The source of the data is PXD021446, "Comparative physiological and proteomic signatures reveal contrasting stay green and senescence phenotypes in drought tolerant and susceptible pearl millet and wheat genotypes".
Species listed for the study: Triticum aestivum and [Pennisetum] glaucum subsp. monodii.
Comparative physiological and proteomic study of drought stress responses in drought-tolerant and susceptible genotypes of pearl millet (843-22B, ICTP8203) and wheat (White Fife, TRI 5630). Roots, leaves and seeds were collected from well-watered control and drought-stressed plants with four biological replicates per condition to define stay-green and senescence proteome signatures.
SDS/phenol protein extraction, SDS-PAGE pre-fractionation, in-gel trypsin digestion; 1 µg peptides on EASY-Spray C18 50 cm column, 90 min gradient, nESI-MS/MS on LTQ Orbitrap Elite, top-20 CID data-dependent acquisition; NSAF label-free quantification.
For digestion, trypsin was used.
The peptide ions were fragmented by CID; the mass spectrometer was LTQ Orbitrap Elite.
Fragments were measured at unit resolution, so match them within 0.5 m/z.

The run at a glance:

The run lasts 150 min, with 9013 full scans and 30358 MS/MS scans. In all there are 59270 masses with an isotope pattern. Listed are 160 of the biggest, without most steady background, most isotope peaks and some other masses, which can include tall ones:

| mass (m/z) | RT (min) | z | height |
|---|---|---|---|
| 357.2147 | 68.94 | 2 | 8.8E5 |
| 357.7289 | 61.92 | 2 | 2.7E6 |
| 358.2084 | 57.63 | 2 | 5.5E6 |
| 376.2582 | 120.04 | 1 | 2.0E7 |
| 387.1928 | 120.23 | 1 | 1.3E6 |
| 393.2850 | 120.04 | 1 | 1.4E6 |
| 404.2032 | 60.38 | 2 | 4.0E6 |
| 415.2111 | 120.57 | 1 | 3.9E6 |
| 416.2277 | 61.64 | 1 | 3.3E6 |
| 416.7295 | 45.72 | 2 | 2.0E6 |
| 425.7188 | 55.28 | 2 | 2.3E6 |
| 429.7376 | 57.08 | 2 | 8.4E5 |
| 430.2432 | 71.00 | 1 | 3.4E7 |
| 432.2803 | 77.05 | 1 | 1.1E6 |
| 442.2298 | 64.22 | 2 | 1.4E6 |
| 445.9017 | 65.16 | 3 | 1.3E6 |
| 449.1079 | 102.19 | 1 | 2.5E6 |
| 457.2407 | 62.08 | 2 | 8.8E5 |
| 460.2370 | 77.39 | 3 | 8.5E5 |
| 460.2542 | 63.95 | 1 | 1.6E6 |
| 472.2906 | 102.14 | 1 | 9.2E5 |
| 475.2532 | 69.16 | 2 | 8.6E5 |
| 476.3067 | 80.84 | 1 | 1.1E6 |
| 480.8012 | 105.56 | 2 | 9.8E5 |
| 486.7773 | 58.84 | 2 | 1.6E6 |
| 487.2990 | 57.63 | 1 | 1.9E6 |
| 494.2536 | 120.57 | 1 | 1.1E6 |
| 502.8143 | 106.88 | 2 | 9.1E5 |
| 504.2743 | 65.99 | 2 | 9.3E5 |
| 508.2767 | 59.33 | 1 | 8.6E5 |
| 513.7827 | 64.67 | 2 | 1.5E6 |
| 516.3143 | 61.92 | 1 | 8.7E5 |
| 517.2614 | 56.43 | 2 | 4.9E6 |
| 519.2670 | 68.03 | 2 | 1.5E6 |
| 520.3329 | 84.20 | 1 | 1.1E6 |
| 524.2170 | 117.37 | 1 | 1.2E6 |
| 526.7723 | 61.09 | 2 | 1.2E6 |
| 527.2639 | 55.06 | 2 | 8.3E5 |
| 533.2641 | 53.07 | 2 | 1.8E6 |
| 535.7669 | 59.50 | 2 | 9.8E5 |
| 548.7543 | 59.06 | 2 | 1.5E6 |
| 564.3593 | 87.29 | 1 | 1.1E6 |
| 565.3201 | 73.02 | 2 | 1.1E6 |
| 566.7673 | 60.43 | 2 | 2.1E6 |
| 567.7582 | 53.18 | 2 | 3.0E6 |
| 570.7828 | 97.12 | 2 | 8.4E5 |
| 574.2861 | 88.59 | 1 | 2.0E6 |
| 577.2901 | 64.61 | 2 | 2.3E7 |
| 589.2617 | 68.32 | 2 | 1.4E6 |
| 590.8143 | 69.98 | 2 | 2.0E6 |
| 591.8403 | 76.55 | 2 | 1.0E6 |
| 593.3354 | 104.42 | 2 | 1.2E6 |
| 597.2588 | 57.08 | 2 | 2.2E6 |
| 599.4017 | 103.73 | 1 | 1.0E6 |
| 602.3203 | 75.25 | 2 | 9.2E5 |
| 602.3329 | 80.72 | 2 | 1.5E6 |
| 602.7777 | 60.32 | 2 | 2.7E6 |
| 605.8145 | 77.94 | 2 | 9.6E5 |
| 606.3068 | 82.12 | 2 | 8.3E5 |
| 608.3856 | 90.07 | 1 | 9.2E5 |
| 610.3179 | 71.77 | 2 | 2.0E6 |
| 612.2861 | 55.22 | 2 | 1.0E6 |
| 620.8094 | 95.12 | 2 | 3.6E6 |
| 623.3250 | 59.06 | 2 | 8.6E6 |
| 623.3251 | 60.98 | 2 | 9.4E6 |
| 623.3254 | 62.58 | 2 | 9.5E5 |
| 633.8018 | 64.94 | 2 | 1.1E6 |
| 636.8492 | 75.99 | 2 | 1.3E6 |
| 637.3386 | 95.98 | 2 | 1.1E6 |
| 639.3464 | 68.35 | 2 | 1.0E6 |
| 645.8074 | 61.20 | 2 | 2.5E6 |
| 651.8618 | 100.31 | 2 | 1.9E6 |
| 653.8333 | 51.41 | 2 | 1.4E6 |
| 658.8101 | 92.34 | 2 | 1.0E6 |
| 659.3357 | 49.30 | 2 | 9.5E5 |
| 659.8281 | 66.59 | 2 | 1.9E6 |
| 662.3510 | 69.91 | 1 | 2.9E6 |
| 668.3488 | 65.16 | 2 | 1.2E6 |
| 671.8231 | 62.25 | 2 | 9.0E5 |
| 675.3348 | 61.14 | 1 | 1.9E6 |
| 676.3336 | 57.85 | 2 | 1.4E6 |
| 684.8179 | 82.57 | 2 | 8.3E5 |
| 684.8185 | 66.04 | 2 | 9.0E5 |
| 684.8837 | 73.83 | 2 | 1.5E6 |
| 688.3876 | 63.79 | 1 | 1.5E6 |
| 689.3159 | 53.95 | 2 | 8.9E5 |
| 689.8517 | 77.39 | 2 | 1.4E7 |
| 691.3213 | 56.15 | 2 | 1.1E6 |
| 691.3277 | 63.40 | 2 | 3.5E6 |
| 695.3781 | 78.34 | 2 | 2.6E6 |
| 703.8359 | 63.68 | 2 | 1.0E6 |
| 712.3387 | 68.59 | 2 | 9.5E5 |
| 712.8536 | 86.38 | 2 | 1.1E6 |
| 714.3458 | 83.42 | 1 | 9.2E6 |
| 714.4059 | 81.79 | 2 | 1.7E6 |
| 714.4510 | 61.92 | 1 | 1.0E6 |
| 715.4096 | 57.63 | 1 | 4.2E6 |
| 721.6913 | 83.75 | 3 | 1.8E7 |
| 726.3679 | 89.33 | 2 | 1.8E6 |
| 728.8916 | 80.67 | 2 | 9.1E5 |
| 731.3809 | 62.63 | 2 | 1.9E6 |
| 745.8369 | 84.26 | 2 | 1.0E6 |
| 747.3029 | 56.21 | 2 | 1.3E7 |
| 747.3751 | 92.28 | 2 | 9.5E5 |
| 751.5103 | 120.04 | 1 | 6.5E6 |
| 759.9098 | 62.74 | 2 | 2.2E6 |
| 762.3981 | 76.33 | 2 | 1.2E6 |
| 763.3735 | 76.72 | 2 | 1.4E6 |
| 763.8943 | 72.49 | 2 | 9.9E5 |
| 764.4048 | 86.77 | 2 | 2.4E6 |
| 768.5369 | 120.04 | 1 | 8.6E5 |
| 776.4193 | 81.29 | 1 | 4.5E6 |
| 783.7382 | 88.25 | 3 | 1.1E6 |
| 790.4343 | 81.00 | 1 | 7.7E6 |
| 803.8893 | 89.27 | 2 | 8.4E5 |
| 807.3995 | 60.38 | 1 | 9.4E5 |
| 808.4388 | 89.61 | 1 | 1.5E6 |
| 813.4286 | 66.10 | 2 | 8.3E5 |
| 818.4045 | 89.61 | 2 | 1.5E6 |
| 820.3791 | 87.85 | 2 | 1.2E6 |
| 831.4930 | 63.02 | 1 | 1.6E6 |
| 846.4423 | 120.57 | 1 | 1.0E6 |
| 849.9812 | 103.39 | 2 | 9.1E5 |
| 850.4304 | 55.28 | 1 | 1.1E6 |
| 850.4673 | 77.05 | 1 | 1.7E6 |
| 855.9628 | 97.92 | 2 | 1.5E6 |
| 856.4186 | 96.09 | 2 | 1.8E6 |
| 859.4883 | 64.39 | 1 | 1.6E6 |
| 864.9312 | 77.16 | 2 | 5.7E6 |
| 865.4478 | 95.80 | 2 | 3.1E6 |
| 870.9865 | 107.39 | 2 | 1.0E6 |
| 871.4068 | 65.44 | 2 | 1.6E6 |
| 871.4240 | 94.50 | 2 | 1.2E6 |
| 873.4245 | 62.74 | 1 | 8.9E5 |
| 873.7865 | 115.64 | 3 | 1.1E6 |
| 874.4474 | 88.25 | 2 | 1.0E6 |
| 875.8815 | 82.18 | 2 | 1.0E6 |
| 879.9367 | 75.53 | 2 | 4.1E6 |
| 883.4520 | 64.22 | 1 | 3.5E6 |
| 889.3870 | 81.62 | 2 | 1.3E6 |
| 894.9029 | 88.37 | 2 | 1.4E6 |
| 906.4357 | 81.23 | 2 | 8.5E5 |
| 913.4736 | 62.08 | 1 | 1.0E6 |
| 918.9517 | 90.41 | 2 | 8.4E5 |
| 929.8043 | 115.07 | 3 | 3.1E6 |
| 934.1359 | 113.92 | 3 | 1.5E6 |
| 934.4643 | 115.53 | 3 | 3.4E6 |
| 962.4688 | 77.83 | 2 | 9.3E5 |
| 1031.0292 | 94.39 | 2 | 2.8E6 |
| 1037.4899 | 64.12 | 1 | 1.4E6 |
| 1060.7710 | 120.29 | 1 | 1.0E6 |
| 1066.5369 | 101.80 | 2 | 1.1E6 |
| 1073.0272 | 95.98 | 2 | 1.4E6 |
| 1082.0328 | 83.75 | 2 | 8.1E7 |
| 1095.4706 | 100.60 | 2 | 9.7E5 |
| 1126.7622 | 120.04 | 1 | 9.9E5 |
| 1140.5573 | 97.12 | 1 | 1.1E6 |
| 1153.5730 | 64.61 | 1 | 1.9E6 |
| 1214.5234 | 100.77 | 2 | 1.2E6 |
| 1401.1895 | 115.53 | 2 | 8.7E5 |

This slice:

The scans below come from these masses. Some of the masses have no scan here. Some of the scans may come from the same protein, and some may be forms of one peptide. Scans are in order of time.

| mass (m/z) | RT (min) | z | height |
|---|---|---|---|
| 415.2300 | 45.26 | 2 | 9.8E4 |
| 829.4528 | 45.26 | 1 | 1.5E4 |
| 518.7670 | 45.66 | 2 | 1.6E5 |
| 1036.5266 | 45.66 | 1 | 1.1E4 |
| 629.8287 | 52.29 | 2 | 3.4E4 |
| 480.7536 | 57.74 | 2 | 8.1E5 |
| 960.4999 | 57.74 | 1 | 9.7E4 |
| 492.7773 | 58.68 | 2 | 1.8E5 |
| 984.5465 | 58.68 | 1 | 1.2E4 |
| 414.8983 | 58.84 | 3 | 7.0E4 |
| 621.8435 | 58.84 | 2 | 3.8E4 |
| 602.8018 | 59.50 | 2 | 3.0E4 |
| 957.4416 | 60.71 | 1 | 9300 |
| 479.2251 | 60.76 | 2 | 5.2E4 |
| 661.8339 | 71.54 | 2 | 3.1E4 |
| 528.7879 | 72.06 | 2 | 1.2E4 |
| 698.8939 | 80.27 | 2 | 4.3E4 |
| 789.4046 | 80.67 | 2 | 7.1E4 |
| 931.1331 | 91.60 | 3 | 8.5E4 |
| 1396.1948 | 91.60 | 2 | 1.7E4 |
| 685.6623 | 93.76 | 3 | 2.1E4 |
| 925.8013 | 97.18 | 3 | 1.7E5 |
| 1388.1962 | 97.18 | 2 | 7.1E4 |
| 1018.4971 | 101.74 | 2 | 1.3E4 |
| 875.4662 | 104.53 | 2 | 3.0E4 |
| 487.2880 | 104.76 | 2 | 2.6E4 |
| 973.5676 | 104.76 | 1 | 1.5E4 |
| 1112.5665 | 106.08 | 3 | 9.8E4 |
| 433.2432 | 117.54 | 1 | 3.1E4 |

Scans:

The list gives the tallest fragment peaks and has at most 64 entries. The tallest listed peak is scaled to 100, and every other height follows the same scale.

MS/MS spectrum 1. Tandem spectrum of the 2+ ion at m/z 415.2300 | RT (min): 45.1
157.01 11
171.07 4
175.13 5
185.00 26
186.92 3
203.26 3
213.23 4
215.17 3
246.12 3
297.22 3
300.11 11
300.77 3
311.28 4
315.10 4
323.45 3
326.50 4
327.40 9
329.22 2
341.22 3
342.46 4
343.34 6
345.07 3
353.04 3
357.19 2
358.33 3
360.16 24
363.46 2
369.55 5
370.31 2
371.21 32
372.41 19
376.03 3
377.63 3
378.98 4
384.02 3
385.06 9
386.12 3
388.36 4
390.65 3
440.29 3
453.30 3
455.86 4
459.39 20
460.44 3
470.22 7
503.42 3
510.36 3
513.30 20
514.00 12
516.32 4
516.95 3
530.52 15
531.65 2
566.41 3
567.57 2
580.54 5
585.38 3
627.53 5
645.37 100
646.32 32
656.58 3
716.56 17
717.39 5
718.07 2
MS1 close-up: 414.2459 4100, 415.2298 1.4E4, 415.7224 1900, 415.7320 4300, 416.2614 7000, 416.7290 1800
Labelled peaks: 157.01 [a2+ or y1-H2O+], 175.13 [y1+], 185.00 [b2+], 246.12 [y2+], 300.11 [b3+], 360.16 [y3+], 371.21 [b4+], 459.39 [y4+], 460.44 [y4+ isotope], 470.22 [b5+], 513.30 [y5-NH3+], 530.52 [y5+], 531.65 [y5+ isotope], 566.41 [b6-H2O+], 645.37 [y6+], 646.32 [y6+ isotope], 716.56 [y7+], 717.39 [y7+ isotope]
Proposed sequence: IADAVNAR (secure)

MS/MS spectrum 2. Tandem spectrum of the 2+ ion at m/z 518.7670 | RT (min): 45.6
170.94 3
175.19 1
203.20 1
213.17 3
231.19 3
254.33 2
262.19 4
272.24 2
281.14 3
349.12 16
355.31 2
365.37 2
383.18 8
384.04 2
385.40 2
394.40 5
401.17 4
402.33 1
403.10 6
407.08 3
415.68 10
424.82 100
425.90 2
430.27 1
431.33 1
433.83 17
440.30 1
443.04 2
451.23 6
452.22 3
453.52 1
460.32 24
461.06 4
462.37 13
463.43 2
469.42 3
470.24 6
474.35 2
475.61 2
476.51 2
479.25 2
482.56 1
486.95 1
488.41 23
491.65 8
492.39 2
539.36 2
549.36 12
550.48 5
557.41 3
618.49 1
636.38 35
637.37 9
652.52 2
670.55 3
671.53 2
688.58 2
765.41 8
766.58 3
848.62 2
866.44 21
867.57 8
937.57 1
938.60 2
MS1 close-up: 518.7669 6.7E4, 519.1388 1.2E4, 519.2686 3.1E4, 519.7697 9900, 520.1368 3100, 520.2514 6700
Labelled peaks: 175.19 [y1+], 262.19 [y2+], 272.24 [b3+], 349.12 [y3+], 401.17 [b4+], 402.33 [b4+ isotope], 424.82 [y8-H2O++], 433.83 [y8++], 460.32 [a5+ or y9-H2O++], 462.37 [y4+], 463.43 [y4+ isotope], 469.42 [y9++], 470.24 [b5-H2O+], 488.41 [b5+], 549.36 [y5+], 550.48 [y5+ isotope], 557.41 [b6-H2O+], 636.38 [y6+], 637.37 [y6+ isotope], 765.41 [y7+], 766.58 [y7+ isotope], 866.44 [y8+], 867.57 [y8+ isotope]
Proposed sequence: VATESSLSSR (secure)

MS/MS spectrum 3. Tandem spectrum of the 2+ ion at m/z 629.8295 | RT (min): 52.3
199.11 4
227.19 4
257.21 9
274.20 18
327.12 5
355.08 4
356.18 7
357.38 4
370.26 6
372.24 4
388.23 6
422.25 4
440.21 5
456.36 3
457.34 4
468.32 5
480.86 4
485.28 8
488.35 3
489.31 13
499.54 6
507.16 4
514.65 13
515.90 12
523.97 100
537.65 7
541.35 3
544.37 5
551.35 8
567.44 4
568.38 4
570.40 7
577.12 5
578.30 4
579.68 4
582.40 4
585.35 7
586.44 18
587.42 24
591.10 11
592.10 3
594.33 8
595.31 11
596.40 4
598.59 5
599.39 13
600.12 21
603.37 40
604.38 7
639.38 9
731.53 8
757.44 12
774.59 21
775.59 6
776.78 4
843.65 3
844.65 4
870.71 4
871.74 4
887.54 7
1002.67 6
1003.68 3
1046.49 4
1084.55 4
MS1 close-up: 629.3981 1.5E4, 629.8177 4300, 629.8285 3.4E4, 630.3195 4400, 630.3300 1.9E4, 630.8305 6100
Labelled peaks: 257.21 [b3+], 274.20 [y2+], 355.08 [b4-NH3+], 370.26 [y3-H2O+], 372.24 [b4+], 388.23 [y3+], 468.32 [b5-NH3+], 485.28 [b5+], 489.31 [y4+], 594.33 [y10++], 603.37 [y5+], 604.38 [y5+ isotope], 639.38 [b6-NH3+], 757.44 [y6-NH3+], 774.59 [y6+], 775.59 [y6+ isotope], 887.54 [y7+], 1002.67 [y8+], 1003.68 [y8+ isotope], 1084.55 [b10+]
Proposed sequence: ANADLK[Carbamyl]NTNVR (probable)

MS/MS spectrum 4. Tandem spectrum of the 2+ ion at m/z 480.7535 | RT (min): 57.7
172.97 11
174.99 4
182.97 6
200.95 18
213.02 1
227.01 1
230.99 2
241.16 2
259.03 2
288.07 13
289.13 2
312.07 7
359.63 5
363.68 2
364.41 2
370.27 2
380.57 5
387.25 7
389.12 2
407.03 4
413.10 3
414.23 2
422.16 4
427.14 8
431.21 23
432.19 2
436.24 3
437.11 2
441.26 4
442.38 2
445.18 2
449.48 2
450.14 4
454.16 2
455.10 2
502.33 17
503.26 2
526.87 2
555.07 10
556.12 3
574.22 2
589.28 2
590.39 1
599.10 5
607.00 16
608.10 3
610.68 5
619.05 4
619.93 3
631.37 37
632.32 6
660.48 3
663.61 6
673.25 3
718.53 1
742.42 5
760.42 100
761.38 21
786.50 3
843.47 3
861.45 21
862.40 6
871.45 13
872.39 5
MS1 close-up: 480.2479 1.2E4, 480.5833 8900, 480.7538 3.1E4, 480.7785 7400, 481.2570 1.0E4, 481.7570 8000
Labelled peaks: 174.99 [y1+], 200.95 [b2+], 288.07 [y2+], 312.07 [b3-H2O+], 387.25 [y3+], 431.21 [y7++ or a4+], 441.26 [b4-H2O+], 442.38 [b4-H2O+ isotope], 502.33 [y4+], 503.26 [y4+ isotope], 574.22 [b5+], 631.37 [y5+], 632.32 [y5+ isotope], 673.25 [b6+], 742.42 [y6-H2O+], 760.42 [y6+], 761.38 [y6+ isotope], 786.50 [b7+], 843.47 [y7-H2O+], 861.45 [y7+], 862.40 [y7+ isotope]
Proposed sequence: VTEEDVIR (secure)

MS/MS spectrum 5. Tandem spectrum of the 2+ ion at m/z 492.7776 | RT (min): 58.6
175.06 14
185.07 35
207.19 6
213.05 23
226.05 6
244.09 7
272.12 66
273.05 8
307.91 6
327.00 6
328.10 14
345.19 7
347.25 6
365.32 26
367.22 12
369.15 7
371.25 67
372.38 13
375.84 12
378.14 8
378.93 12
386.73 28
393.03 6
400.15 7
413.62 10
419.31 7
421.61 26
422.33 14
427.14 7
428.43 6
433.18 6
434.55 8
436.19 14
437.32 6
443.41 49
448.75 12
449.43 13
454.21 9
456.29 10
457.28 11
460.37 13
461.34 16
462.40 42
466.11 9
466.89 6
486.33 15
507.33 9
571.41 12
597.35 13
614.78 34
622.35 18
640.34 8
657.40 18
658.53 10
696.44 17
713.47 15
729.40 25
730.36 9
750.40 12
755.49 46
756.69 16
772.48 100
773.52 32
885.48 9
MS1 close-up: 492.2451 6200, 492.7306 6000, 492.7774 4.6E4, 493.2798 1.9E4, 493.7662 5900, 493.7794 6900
Labelled peaks: 175.06 [y1+], 185.07 [a2+], 213.05 [b2+], 272.12 [y2+], 328.10 [b3+], 371.25 [y3+], 372.38 [y3+ isotope], 386.73 [y6++], 443.41 [y7++], 486.33 [y4+], 597.35 [b5-NH3+], 640.34 [y5-NH3+], 657.40 [y5+], 658.53 [y5+ isotope], 696.44 [b6-NH3+], 713.47 [b6+], 772.48 [y6+], 773.52 [y6+ isotope], 885.48 [y7+]
Proposed sequence: VLDK[Carbamyl]DVPR (probable)

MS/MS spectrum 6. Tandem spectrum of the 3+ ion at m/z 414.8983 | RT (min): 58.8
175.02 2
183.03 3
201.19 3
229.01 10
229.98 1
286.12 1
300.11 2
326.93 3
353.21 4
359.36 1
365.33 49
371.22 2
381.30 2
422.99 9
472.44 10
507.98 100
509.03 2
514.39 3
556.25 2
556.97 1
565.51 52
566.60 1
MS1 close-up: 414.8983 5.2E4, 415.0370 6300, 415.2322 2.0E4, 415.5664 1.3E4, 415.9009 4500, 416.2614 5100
Labelled peaks: 201.19 [a2+], 229.01 [b2+], 300.11 [b3+], 365.33 [y6++], 422.99 [y7++], 472.44 [y8++], 507.98 [y9++], 514.39 [b5+], 565.51 [y10++]
Proposed sequence: IDAVDPSTIRR (secure)

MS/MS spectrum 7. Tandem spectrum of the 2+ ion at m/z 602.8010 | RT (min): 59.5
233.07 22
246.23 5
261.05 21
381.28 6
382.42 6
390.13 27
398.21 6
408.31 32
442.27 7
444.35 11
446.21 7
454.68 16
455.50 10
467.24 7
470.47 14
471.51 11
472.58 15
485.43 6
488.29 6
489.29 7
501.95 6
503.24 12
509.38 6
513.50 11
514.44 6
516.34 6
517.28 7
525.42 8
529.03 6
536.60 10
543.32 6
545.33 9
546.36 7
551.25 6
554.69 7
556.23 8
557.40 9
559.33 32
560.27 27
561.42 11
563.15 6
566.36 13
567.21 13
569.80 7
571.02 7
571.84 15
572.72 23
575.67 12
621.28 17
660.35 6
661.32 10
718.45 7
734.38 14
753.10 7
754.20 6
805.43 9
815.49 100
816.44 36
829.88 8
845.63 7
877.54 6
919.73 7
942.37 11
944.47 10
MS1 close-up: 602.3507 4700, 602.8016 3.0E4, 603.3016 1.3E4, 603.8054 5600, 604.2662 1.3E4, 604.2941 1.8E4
Labelled peaks: 233.07 [a2+], 246.23 [y2+], 261.05 [b2+], 390.13 [b3+], 408.31 [y9++], 446.21 [y4+], 503.24 [y5+], 516.34 [a5+], 661.32 [y7+], 718.45 [y8+], 815.49 [y9+], 816.44 [y9+ isotope], 944.47 [y10+]
Proposed sequence: FLEPGGTGEAAR (probable)

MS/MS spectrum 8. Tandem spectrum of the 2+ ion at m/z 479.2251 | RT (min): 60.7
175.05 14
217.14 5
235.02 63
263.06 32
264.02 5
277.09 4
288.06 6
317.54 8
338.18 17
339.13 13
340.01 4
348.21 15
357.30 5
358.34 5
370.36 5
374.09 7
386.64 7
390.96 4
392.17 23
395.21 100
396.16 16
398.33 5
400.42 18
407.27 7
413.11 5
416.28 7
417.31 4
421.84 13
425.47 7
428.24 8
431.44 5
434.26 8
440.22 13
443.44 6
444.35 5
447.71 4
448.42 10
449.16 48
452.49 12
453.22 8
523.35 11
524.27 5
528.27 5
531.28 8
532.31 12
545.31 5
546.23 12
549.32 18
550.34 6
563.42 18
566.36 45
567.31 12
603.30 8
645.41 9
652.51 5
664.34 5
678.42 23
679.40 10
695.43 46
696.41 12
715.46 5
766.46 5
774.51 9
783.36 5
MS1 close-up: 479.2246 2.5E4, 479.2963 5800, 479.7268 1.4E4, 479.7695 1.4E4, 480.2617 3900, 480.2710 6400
Labelled peaks: 175.05 [y1+], 235.02 [a2+], 263.06 [b2+], 338.18 [y2+], 348.21 [y5++], 374.09 [b3-H2O+], 392.17 [b3+], 395.21 [y3+], 396.16 [y3+ isotope], 421.84 [y6++], 545.31 [b4-H2O+], 546.23 [b4-NH3+], 549.32 [y4-NH3+], 550.34 [y4-NH3+ isotope], 566.36 [y4+], 567.31 [y4+ isotope], 603.30 [b5-NH3+], 695.43 [y5+], 696.41 [y5+ isotope], 783.36 [b6+]
Proposed sequence: DFEK[Carbamyl]GYR (probable)

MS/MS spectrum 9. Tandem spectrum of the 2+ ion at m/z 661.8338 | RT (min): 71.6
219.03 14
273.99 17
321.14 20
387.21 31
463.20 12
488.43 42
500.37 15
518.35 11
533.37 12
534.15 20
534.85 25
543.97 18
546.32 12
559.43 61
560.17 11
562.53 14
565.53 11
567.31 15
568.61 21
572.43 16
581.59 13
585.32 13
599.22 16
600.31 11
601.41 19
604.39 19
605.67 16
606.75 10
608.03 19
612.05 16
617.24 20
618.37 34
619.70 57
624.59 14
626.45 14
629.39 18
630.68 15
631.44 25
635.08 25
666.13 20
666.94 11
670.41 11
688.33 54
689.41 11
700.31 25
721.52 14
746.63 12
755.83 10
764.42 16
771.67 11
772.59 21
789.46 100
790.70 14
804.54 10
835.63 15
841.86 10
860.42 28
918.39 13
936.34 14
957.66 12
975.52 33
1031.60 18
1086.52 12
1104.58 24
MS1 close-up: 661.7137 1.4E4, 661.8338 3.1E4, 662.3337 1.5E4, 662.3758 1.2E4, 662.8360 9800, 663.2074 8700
Labelled peaks: 219.03 [b2+], 387.21 [y3+], 463.20 [b4+], 488.43 [y4+ or y9++], 534.15 [b5+], 559.43 [y5+], 617.24 [b6-H2O+], 626.45 [y11++], 670.41 [y6-H2O+], 688.33 [y6+], 689.41 [y6+ isotope], 764.42 [b7+], 789.46 [y7+], 860.42 [y8+], 918.39 [b9-H2O+], 936.34 [b9+], 975.52 [y9+], 1086.52 [y10-H2O+], 1104.58 [y10+]
Proposed sequence: AFEDATEATIVR (secure)

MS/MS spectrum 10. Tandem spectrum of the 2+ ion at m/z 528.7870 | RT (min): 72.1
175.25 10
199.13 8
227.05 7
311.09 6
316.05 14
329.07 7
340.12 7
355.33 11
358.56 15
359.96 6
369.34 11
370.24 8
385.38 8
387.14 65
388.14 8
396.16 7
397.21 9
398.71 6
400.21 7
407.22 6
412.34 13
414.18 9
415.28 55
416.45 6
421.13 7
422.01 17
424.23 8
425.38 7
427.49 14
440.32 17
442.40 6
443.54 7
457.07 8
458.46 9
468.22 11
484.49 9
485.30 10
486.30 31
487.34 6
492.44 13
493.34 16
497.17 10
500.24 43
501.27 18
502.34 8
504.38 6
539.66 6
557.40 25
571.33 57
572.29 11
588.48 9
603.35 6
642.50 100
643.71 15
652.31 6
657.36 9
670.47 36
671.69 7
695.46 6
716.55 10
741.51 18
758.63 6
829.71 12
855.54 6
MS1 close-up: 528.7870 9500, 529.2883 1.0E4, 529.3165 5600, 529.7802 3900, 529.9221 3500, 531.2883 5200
Labelled peaks: 175.25 [y1+], 387.14 [y3+], 388.14 [y3+ isotope], 397.21 [b4-H2O+], 415.28 [b4+], 416.45 [b4+ isotope], 468.22 [b5-H2O+], 485.30 [y9++], 486.30 [b5+], 487.34 [b5+ isotope], 500.24 [y4+], 501.27 [y4+ isotope], 557.40 [b6+], 571.33 [y5+], 572.29 [y5+ isotope], 642.50 [y6+], 670.47 [b7+], 741.51 [y7+]
Proposed sequence: SDLVAALPDR (secure)

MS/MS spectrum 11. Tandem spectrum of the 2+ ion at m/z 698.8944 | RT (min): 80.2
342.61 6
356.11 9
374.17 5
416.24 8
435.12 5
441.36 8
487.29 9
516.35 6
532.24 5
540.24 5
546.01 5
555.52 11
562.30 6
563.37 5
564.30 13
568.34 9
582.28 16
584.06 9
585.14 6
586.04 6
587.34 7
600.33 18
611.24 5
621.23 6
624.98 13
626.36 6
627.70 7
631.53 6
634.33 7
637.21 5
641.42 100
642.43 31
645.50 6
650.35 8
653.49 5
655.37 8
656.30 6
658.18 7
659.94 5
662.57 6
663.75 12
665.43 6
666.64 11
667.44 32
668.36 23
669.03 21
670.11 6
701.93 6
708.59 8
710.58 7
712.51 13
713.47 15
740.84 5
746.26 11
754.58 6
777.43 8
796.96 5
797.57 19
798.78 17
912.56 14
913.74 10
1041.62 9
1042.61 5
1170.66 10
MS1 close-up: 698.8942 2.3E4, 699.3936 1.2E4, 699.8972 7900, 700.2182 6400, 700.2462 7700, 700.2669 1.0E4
Labelled peaks: 356.11 [b3+], 416.24 [y3+], 582.28 [b5-H2O+], 586.04 [y9++], 587.34 [y4+], 600.33 [b5+], 667.44 [y5-NH3+], 713.47 [b6+], 797.57 [y6+], 912.56 [y7+], 913.74 [y7+ isotope], 1041.62 [y8+], 1042.61 [y8+ isotope], 1170.66 [y9+]
Proposed sequence: LLEEDLPK[Carbamyl]LQR (probable)

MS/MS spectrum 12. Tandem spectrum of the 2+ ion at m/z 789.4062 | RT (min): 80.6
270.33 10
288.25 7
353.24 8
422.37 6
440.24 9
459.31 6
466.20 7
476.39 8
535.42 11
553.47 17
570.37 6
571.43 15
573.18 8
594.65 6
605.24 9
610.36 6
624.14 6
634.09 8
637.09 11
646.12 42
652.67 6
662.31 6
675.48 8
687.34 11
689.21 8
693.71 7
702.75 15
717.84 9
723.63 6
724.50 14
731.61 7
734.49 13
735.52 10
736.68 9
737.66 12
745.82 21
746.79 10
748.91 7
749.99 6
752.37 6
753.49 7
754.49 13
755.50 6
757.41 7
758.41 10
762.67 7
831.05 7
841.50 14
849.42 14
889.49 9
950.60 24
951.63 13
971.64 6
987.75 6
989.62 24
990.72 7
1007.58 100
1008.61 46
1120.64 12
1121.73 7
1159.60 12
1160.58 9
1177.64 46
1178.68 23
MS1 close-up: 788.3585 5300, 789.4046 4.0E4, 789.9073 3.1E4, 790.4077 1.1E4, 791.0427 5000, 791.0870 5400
Labelled peaks: 270.33 [b3-H2O+], 288.25 [b3+], 440.24 [b5-H2O+], 459.31 [y4-NH3+], 476.39 [y4+], 553.47 [b6-H2O+], 571.43 [b6+], 610.36 [b7-H2O+], 637.09 [y12-H2O++], 646.12 [y12++], 734.49 [y6+], 849.42 [y7+], 950.60 [y8+], 951.63 [y8+ isotope], 989.62 [y9-H2O+], 990.72 [y9-H2O+ isotope], 1007.58 [y9+], 1008.61 [y9+ isotope], 1120.64 [y10+], 1121.73 [y10+ isotope], 1159.60 [y11-H2O+], 1177.64 [y11+], 1178.68 [y11+ isotope]
Proposed sequence: SSIIGLGTDEESLTR (secure)

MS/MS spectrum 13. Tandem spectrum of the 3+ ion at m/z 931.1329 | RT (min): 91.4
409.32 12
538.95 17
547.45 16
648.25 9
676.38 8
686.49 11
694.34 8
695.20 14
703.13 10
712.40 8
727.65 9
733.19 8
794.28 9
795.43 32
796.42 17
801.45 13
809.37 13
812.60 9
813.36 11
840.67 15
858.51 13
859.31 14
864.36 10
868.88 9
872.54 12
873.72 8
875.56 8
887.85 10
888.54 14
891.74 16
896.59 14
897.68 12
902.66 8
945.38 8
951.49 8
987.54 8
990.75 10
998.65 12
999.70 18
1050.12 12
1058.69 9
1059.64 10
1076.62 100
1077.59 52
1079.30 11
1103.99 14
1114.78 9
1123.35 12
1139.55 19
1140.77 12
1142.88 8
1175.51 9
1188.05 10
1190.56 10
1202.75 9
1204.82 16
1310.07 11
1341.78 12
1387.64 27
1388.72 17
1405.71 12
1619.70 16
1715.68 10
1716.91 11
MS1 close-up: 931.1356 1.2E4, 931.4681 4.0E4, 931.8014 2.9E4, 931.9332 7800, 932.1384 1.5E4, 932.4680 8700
Labelled peaks: 538.95 [y10++], 547.45 [y5+], 648.25 [y6+], 703.13 [y13++], 712.40 [b7+], 794.28 [b15++], 795.43 [y7+], 796.42 [y7+ isotope], 809.37 [y15++], 813.36 [b8+], 858.51 [b16++], 1058.69 [y10-H2O+], 1059.64 [y10-NH3+], 1076.62 [y10+], 1077.59 [y10+ isotope], 1123.35 [b21++], 1139.55 [y21++], 1175.51 [b11+], 1204.82 [y11+], 1387.64 [b13+], 1388.72 [b13+ isotope], 1715.68 [b16+]
Proposed sequence: SLPTDPTTTNM[Oxidation]LVAEQPAIFTGSEVR (probable)

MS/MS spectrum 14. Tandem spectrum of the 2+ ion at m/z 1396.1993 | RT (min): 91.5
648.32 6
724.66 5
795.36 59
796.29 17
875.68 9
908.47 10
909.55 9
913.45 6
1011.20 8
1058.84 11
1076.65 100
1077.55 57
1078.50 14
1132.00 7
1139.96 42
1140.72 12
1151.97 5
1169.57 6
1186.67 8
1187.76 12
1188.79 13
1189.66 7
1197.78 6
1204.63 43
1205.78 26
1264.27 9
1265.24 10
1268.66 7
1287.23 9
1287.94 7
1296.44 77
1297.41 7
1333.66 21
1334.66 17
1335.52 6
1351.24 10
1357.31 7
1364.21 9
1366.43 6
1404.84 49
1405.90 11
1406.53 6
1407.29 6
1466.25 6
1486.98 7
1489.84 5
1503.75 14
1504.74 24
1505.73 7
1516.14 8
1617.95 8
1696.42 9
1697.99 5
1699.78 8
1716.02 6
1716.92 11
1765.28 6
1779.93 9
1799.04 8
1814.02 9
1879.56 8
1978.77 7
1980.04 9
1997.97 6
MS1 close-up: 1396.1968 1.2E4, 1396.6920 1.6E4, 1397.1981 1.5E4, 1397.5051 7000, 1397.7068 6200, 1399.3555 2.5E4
Same neutral mass as scan 13, in a different charge state and at about the same time. Recurring here: scan 13's y6+, y7+, y10+, y11+ and y21++.
Labelled peaks: 648.32 [y6+], 795.36 [y7+], 796.29 [y7+ isotope], 908.47 [y8+], 1076.65 [y10+], 1077.55 [y10+ isotope], 1139.96 [y21++], 1186.67 [y11-H2O+], 1204.63 [y11+], 1205.78 [y11+ isotope], 1287.23 [y24-H2O++], 1296.44 [y24++], 1333.66 [y12+], 1334.66 [y12+ isotope], 1404.84 [y13+], 1405.90 [y13+ isotope], 1503.75 [y14+], 1980.04 [b19-NH3+]
Proposed sequence: SLPTDPTTTNM[Oxidation]LVAEQPAIFTGSEVR (probable)

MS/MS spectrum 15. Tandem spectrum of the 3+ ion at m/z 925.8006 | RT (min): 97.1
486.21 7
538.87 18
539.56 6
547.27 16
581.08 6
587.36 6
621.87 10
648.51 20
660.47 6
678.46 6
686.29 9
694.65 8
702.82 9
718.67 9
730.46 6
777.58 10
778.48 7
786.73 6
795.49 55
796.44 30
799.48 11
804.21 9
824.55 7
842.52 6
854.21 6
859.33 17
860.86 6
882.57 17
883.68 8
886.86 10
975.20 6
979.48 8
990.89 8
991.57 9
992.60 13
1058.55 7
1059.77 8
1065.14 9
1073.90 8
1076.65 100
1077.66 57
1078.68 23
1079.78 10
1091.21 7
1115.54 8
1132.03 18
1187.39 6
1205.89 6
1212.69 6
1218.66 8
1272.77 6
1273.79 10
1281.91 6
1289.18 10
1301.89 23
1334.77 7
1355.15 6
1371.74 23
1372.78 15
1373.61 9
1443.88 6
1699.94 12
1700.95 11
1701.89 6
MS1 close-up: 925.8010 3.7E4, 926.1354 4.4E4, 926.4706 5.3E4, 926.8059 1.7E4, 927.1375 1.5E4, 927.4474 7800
Compared with scan 13, the neutral mass is about 16.00 Da lighter. Recurring here: scan 13's y5+, y6+, y7+, y10+, y10++ and y13++. Moved by the same mass, divided by the ion's charge: that scan's b13+ to 1371.74, b16+ to 1699.94, b21++ to 1115.54, y21++ to 1132.03.
Labelled peaks: 538.87 [y10++], 547.27 [y5+], 648.51 [y6+], 686.29 [b13++], 702.82 [y13++], 795.49 [y7+], 796.44 [y7+ isotope], 979.48 [y9+], 1058.55 [y10-H2O+], 1076.65 [y10+], 1077.66 [y10+ isotope], 1115.54 [b21++], 1132.03 [y21++], 1187.39 [b23++], 1272.77 [b12+], 1371.74 [b13+], 1372.78 [b13+ isotope], 1699.94 [b16+], 1700.95 [b16+ isotope]
Proposed sequence: SLPTDPTTTNMLVAEQPAIFTGSEVR (probable)

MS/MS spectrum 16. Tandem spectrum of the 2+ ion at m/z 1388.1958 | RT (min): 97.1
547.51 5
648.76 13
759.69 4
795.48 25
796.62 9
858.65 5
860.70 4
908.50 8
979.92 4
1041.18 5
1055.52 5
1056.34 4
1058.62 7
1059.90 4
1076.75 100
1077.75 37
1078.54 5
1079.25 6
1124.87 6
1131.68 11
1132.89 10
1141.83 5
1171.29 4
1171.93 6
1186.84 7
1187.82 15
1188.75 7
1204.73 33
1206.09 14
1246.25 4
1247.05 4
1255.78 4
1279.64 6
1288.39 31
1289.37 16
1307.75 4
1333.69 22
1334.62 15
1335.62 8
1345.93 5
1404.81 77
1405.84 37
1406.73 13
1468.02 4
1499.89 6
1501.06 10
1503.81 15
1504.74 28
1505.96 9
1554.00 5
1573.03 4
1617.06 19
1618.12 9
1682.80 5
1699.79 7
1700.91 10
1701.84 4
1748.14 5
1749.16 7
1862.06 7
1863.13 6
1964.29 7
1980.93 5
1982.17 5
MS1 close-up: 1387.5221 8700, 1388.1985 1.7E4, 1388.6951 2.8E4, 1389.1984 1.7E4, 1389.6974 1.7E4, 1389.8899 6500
Same neutral mass as scan 15, at another charge and at about the same time. Recurring here: that scan's b16+, y5+ and y10+.
Labelled peaks: 547.51 [y5+], 795.48 [y7+ or b8-H2O+], 908.50 [y8+], 1058.62 [y10-H2O+], 1076.75 [y10+], 1077.75 [y10+ isotope], 1131.68 [a11+ or y21++], 1186.84 [y11-H2O+], 1187.82 [y11-NH3+], 1188.75 [y11-NH3+ isotope], 1204.73 [y11+], 1255.78 [b12-NH3+], 1288.39 [y24++], 1333.69 [y12+], 1334.62 [y12+ isotope], 1404.81 [y13+], 1405.84 [y13+ isotope], 1503.81 [y14+], 1554.00 [b15-H2O+], 1617.06 [y15+], 1618.12 [y15+ isotope], 1682.80 [b16-NH3+], 1699.79 [b16+], 1748.14 [y16+], 1862.06 [y17+], 1863.13 [y17+ isotope], 1980.93 [b19+]
Proposed sequence: SLPTDPTTTNMLVAEQPAIFTGSEVR (secure)

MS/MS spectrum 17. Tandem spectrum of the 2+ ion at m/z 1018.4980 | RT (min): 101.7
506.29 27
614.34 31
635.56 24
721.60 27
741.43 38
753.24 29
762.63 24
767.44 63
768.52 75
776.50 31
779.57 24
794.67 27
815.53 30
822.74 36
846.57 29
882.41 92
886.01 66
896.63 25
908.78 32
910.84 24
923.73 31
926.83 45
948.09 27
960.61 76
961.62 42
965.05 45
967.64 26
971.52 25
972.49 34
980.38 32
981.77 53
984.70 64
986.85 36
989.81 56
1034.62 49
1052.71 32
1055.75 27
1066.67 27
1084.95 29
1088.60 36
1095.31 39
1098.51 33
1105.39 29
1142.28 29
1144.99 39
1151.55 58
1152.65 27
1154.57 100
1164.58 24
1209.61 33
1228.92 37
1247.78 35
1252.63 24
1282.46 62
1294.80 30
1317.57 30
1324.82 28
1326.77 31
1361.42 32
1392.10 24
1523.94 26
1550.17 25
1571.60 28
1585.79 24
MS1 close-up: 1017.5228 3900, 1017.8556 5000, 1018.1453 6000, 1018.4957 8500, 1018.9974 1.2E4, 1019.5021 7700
Labelled peaks: 762.63 [y15++], 767.44 [y7+], 768.52 [b8-H2O+], 882.41 [y8+], 967.64 [b10-NH3+], 984.70 [b10+], 1052.71 [y10+], 1055.75 [b11+], 1151.55 [y11+], 1152.65 [y11+ isotope], 1154.57 [b12+], 1252.63 [b13-NH3+], 1326.77 [b14+], 1523.94 [y15+]
Proposed sequence: [Acetyl]-ATANLSSVVVAVDGSEESMK (probable)

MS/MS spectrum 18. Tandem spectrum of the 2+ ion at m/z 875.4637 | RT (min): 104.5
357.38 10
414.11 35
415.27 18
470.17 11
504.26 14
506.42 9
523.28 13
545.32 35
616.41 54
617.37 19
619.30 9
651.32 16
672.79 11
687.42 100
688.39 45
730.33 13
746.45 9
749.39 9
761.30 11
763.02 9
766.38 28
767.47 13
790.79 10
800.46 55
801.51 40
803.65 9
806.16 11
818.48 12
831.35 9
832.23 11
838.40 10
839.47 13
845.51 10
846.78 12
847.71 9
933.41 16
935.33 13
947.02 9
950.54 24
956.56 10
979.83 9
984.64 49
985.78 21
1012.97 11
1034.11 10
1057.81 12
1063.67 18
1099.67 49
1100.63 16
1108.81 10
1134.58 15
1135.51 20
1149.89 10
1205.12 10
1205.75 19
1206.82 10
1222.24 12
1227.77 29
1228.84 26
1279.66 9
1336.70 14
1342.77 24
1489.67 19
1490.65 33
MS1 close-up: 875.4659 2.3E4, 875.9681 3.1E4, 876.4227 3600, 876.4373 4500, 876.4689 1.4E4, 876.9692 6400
Labelled peaks: 357.38 [y3+], 414.11 [y4+], 523.28 [b4+], 545.32 [y5+], 616.41 [y6+], 617.37 [y6+ isotope], 651.32 [b5+], 687.42 [y7+], 688.39 [y7+ isotope], 749.39 [b6-NH3+], 766.38 [b6+], 767.47 [b6+ isotope], 800.46 [y8+], 933.41 [b8-NH3+], 950.54 [b8+], 984.64 [y10+], 985.78 [y10+ isotope], 1063.67 [b9+], 1099.67 [y11+], 1100.63 [y11+ isotope], 1134.58 [b10+], 1205.75 [b11+], 1206.82 [b11+ isotope], 1227.77 [y12+], 1228.84 [y12+ isotope], 1336.70 [b12+], 1342.77 [y13+], 1489.67 [y14+], 1490.65 [b14+]
Proposed sequence: FIFDQDIAIAAMGPIK (secure)

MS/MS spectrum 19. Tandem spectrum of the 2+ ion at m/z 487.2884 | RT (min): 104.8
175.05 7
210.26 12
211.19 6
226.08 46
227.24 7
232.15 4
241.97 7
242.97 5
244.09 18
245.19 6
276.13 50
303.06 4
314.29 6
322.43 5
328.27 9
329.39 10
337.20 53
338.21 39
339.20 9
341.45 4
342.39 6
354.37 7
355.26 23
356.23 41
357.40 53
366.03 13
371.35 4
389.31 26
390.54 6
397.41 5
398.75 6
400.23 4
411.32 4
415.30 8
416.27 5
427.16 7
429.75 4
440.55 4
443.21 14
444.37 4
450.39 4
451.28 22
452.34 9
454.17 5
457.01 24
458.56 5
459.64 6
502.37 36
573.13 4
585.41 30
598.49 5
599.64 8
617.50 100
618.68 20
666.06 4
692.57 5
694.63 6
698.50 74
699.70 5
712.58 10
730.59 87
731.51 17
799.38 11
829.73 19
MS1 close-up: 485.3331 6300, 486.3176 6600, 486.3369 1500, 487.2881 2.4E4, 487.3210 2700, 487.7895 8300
Labelled peaks: 226.08 [b2-H2O+], 244.09 [b2+], 276.13 [y2+], 329.39 [a3+], 357.40 [b3+], 366.03 [y6++], 371.35 [y3-H2O+], 389.31 [y3+], 415.30 [y7++], 502.37 [y4+], 585.41 [b5+], 617.50 [y5+], 618.68 [y5+ isotope], 698.50 [b6+], 699.70 [b6+ isotope], 712.58 [y6-H2O+], 730.59 [y6+], 731.51 [y6+ isotope], 799.38 [b7+], 829.73 [y7+]
Proposed sequence: [Carbamyl]-TVIDILTR (probable)

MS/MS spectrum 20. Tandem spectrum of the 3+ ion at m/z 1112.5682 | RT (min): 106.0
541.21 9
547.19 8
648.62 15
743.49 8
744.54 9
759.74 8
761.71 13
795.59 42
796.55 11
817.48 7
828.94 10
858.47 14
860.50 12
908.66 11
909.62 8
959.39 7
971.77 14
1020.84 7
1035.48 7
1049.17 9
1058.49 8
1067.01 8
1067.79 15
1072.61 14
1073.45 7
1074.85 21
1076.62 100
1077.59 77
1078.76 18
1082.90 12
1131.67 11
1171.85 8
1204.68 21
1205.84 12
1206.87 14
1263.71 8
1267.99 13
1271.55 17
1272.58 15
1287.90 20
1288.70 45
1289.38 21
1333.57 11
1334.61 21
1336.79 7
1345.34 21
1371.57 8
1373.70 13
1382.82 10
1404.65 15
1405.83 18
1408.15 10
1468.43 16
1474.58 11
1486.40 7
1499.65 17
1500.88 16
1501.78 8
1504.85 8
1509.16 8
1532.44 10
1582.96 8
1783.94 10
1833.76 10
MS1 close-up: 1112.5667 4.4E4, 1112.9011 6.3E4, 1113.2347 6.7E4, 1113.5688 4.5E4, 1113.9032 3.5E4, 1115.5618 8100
Relative to scan 15, this peptide measures about 560.30 Da heavier. The peaks in common include scan 15's y5+, y7+, y10+ and y21++.
Labelled peaks: 547.19 [y5+], 648.62 [y6+ or b5+], 743.49 [b6-H2O+], 795.59 [y7+], 796.55 [y7+ isotope], 858.47 [b7+], 860.50 [b15++], 908.66 [y8+], 959.39 [b8+], 1067.01 [b19++], 1076.62 [y10+], 1077.59 [y10+ isotope], 1082.90 [y20++], 1131.67 [y21++], 1204.68 [y11+], 1205.84 [y11+ isotope], 1271.55 [b23++], 1333.57 [y12+], 1373.70 [b12+], 1404.65 [y13+]
Proposed sequence: [Carbamyl]-ELFKSLPTDPTTTNMLVAEQPAIFTGSEVR (favoured) or ELFK[Carbamyl]SLPTDPTTTNMLVAEQPAIFTGSEVR (outside chance)

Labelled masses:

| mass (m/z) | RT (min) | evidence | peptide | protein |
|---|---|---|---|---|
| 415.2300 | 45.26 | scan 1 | IADAVNAR | mitochondrial processing peptidase (A0A3B6JNG4) |
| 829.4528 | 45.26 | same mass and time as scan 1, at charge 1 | IADAVNAR | mitochondrial processing peptidase (A0A3B6JNG4) |
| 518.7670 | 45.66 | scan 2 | VATESSLSSR | mitochondrial processing peptidase (A0A3B6JNG4) |
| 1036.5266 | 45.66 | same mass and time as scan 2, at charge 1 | VATESSLSSR | mitochondrial processing peptidase (A0A3B6JNG4) |
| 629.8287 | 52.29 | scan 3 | ANADLK[Carbamyl]NTNVR | SYP71 protein (V5V8A5) |
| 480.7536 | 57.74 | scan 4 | VTEEDVIR | mitochondrial processing peptidase (A0A3B6JNG4) |
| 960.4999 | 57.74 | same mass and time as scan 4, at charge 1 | VTEEDVIR | mitochondrial processing peptidase (A0A3B6JNG4) |
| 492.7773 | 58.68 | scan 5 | VLDK[Carbamyl]DVPR | mitochondrial processing peptidase (A0A3B6JNG4) |
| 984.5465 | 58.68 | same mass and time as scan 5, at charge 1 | VLDK[Carbamyl]DVPR | mitochondrial processing peptidase (A0A3B6JNG4) |
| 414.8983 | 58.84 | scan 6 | IDAVDPSTIRR | mitochondrial processing peptidase (A0A3B6JNG4) |
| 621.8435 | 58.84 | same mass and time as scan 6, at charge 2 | IDAVDPSTIRR | mitochondrial processing peptidase (A0A3B6JNG4) |
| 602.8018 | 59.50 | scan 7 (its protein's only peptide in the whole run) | FLEPGGTGEAAR | Glycosyltransferase (A0A3B5Y3N8) (rests on one peptide) |
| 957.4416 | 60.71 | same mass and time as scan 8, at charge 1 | DFEK[Carbamyl]GYR | 26S proteasome regulatory subunit 6B homolog (A0A9R1J4S9) |
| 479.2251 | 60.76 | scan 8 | DFEK[Carbamyl]GYR | 26S proteasome regulatory subunit 6B homolog (A0A9R1J4S9) |
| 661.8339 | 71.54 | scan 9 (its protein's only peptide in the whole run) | AFEDATEATIVR | Cytochrome P450 (A0A9R1MR69) (rests on one peptide) |
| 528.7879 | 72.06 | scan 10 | SDLVAALPDR | SYP71 protein (V5V8A5) |
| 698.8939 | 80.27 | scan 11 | LLEEDLPK[Carbamyl]LQR | SYP71 protein (V5V8A5) |
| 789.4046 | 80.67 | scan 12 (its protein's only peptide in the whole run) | SSIIGLGTDEESLTR | Annexin (A0A3B5Y0Z4) (rests on one peptide) |
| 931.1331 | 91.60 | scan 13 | SLPTDPTTTNM[Oxidation]LVAEQPAIFTGSEVR | mitochondrial processing peptidase (A0A3B6JNG4) |
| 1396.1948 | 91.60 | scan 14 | SLPTDPTTTNM[Oxidation]LVAEQPAIFTGSEVR | mitochondrial processing peptidase (A0A3B6JNG4) |
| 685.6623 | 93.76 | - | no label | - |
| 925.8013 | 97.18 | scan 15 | SLPTDPTTTNMLVAEQPAIFTGSEVR | mitochondrial processing peptidase (A0A3B6JNG4) |
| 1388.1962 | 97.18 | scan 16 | SLPTDPTTTNMLVAEQPAIFTGSEVR | mitochondrial processing peptidase (A0A3B6JNG4) |
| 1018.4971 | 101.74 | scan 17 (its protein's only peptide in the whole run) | [Acetyl]-ATANLSSVVVAVDGSEESMK | UspA domain-containing protein (A0A3B6QLB9) (rests on one peptide) |
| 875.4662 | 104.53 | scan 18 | FIFDQDIAIAAMGPIK | mitochondrial processing peptidase (A0A3B6JNG4) |
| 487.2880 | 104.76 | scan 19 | [Carbamyl]-TVIDILTR | SYP71 protein (V5V8A5) |
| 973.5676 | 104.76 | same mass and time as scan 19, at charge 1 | [Carbamyl]-TVIDILTR | SYP71 protein (V5V8A5) |
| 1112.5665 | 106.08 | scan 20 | [Carbamyl]-ELFKSLPTDPTTTNMLVAEQPAIFTGSEVR (site uncertain) | mitochondrial processing peptidase (A0A3B6JNG4) |
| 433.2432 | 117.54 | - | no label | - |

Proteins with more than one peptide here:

- Scans 1, 2, 4, 5, 6, 13, 14, 15, 16, 18 and 20: 8 peptides of mitochondrial processing peptidase (LOC123098263, A0A3B6JNG4, Triticum aestivum). These scans cover residues 57-64, 108-117, 185-192, 298-327, 434-441, 484-494 and 499-514 of its 531 residues.
- Scans 3, 10, 11 and 19: 4 peptides of SYP71 protein (LOC123067018, V5V8A5, Triticum aestivum). These scans cover residues 2-9, 80-90, 108-117 and 223-233 of its 270 residues.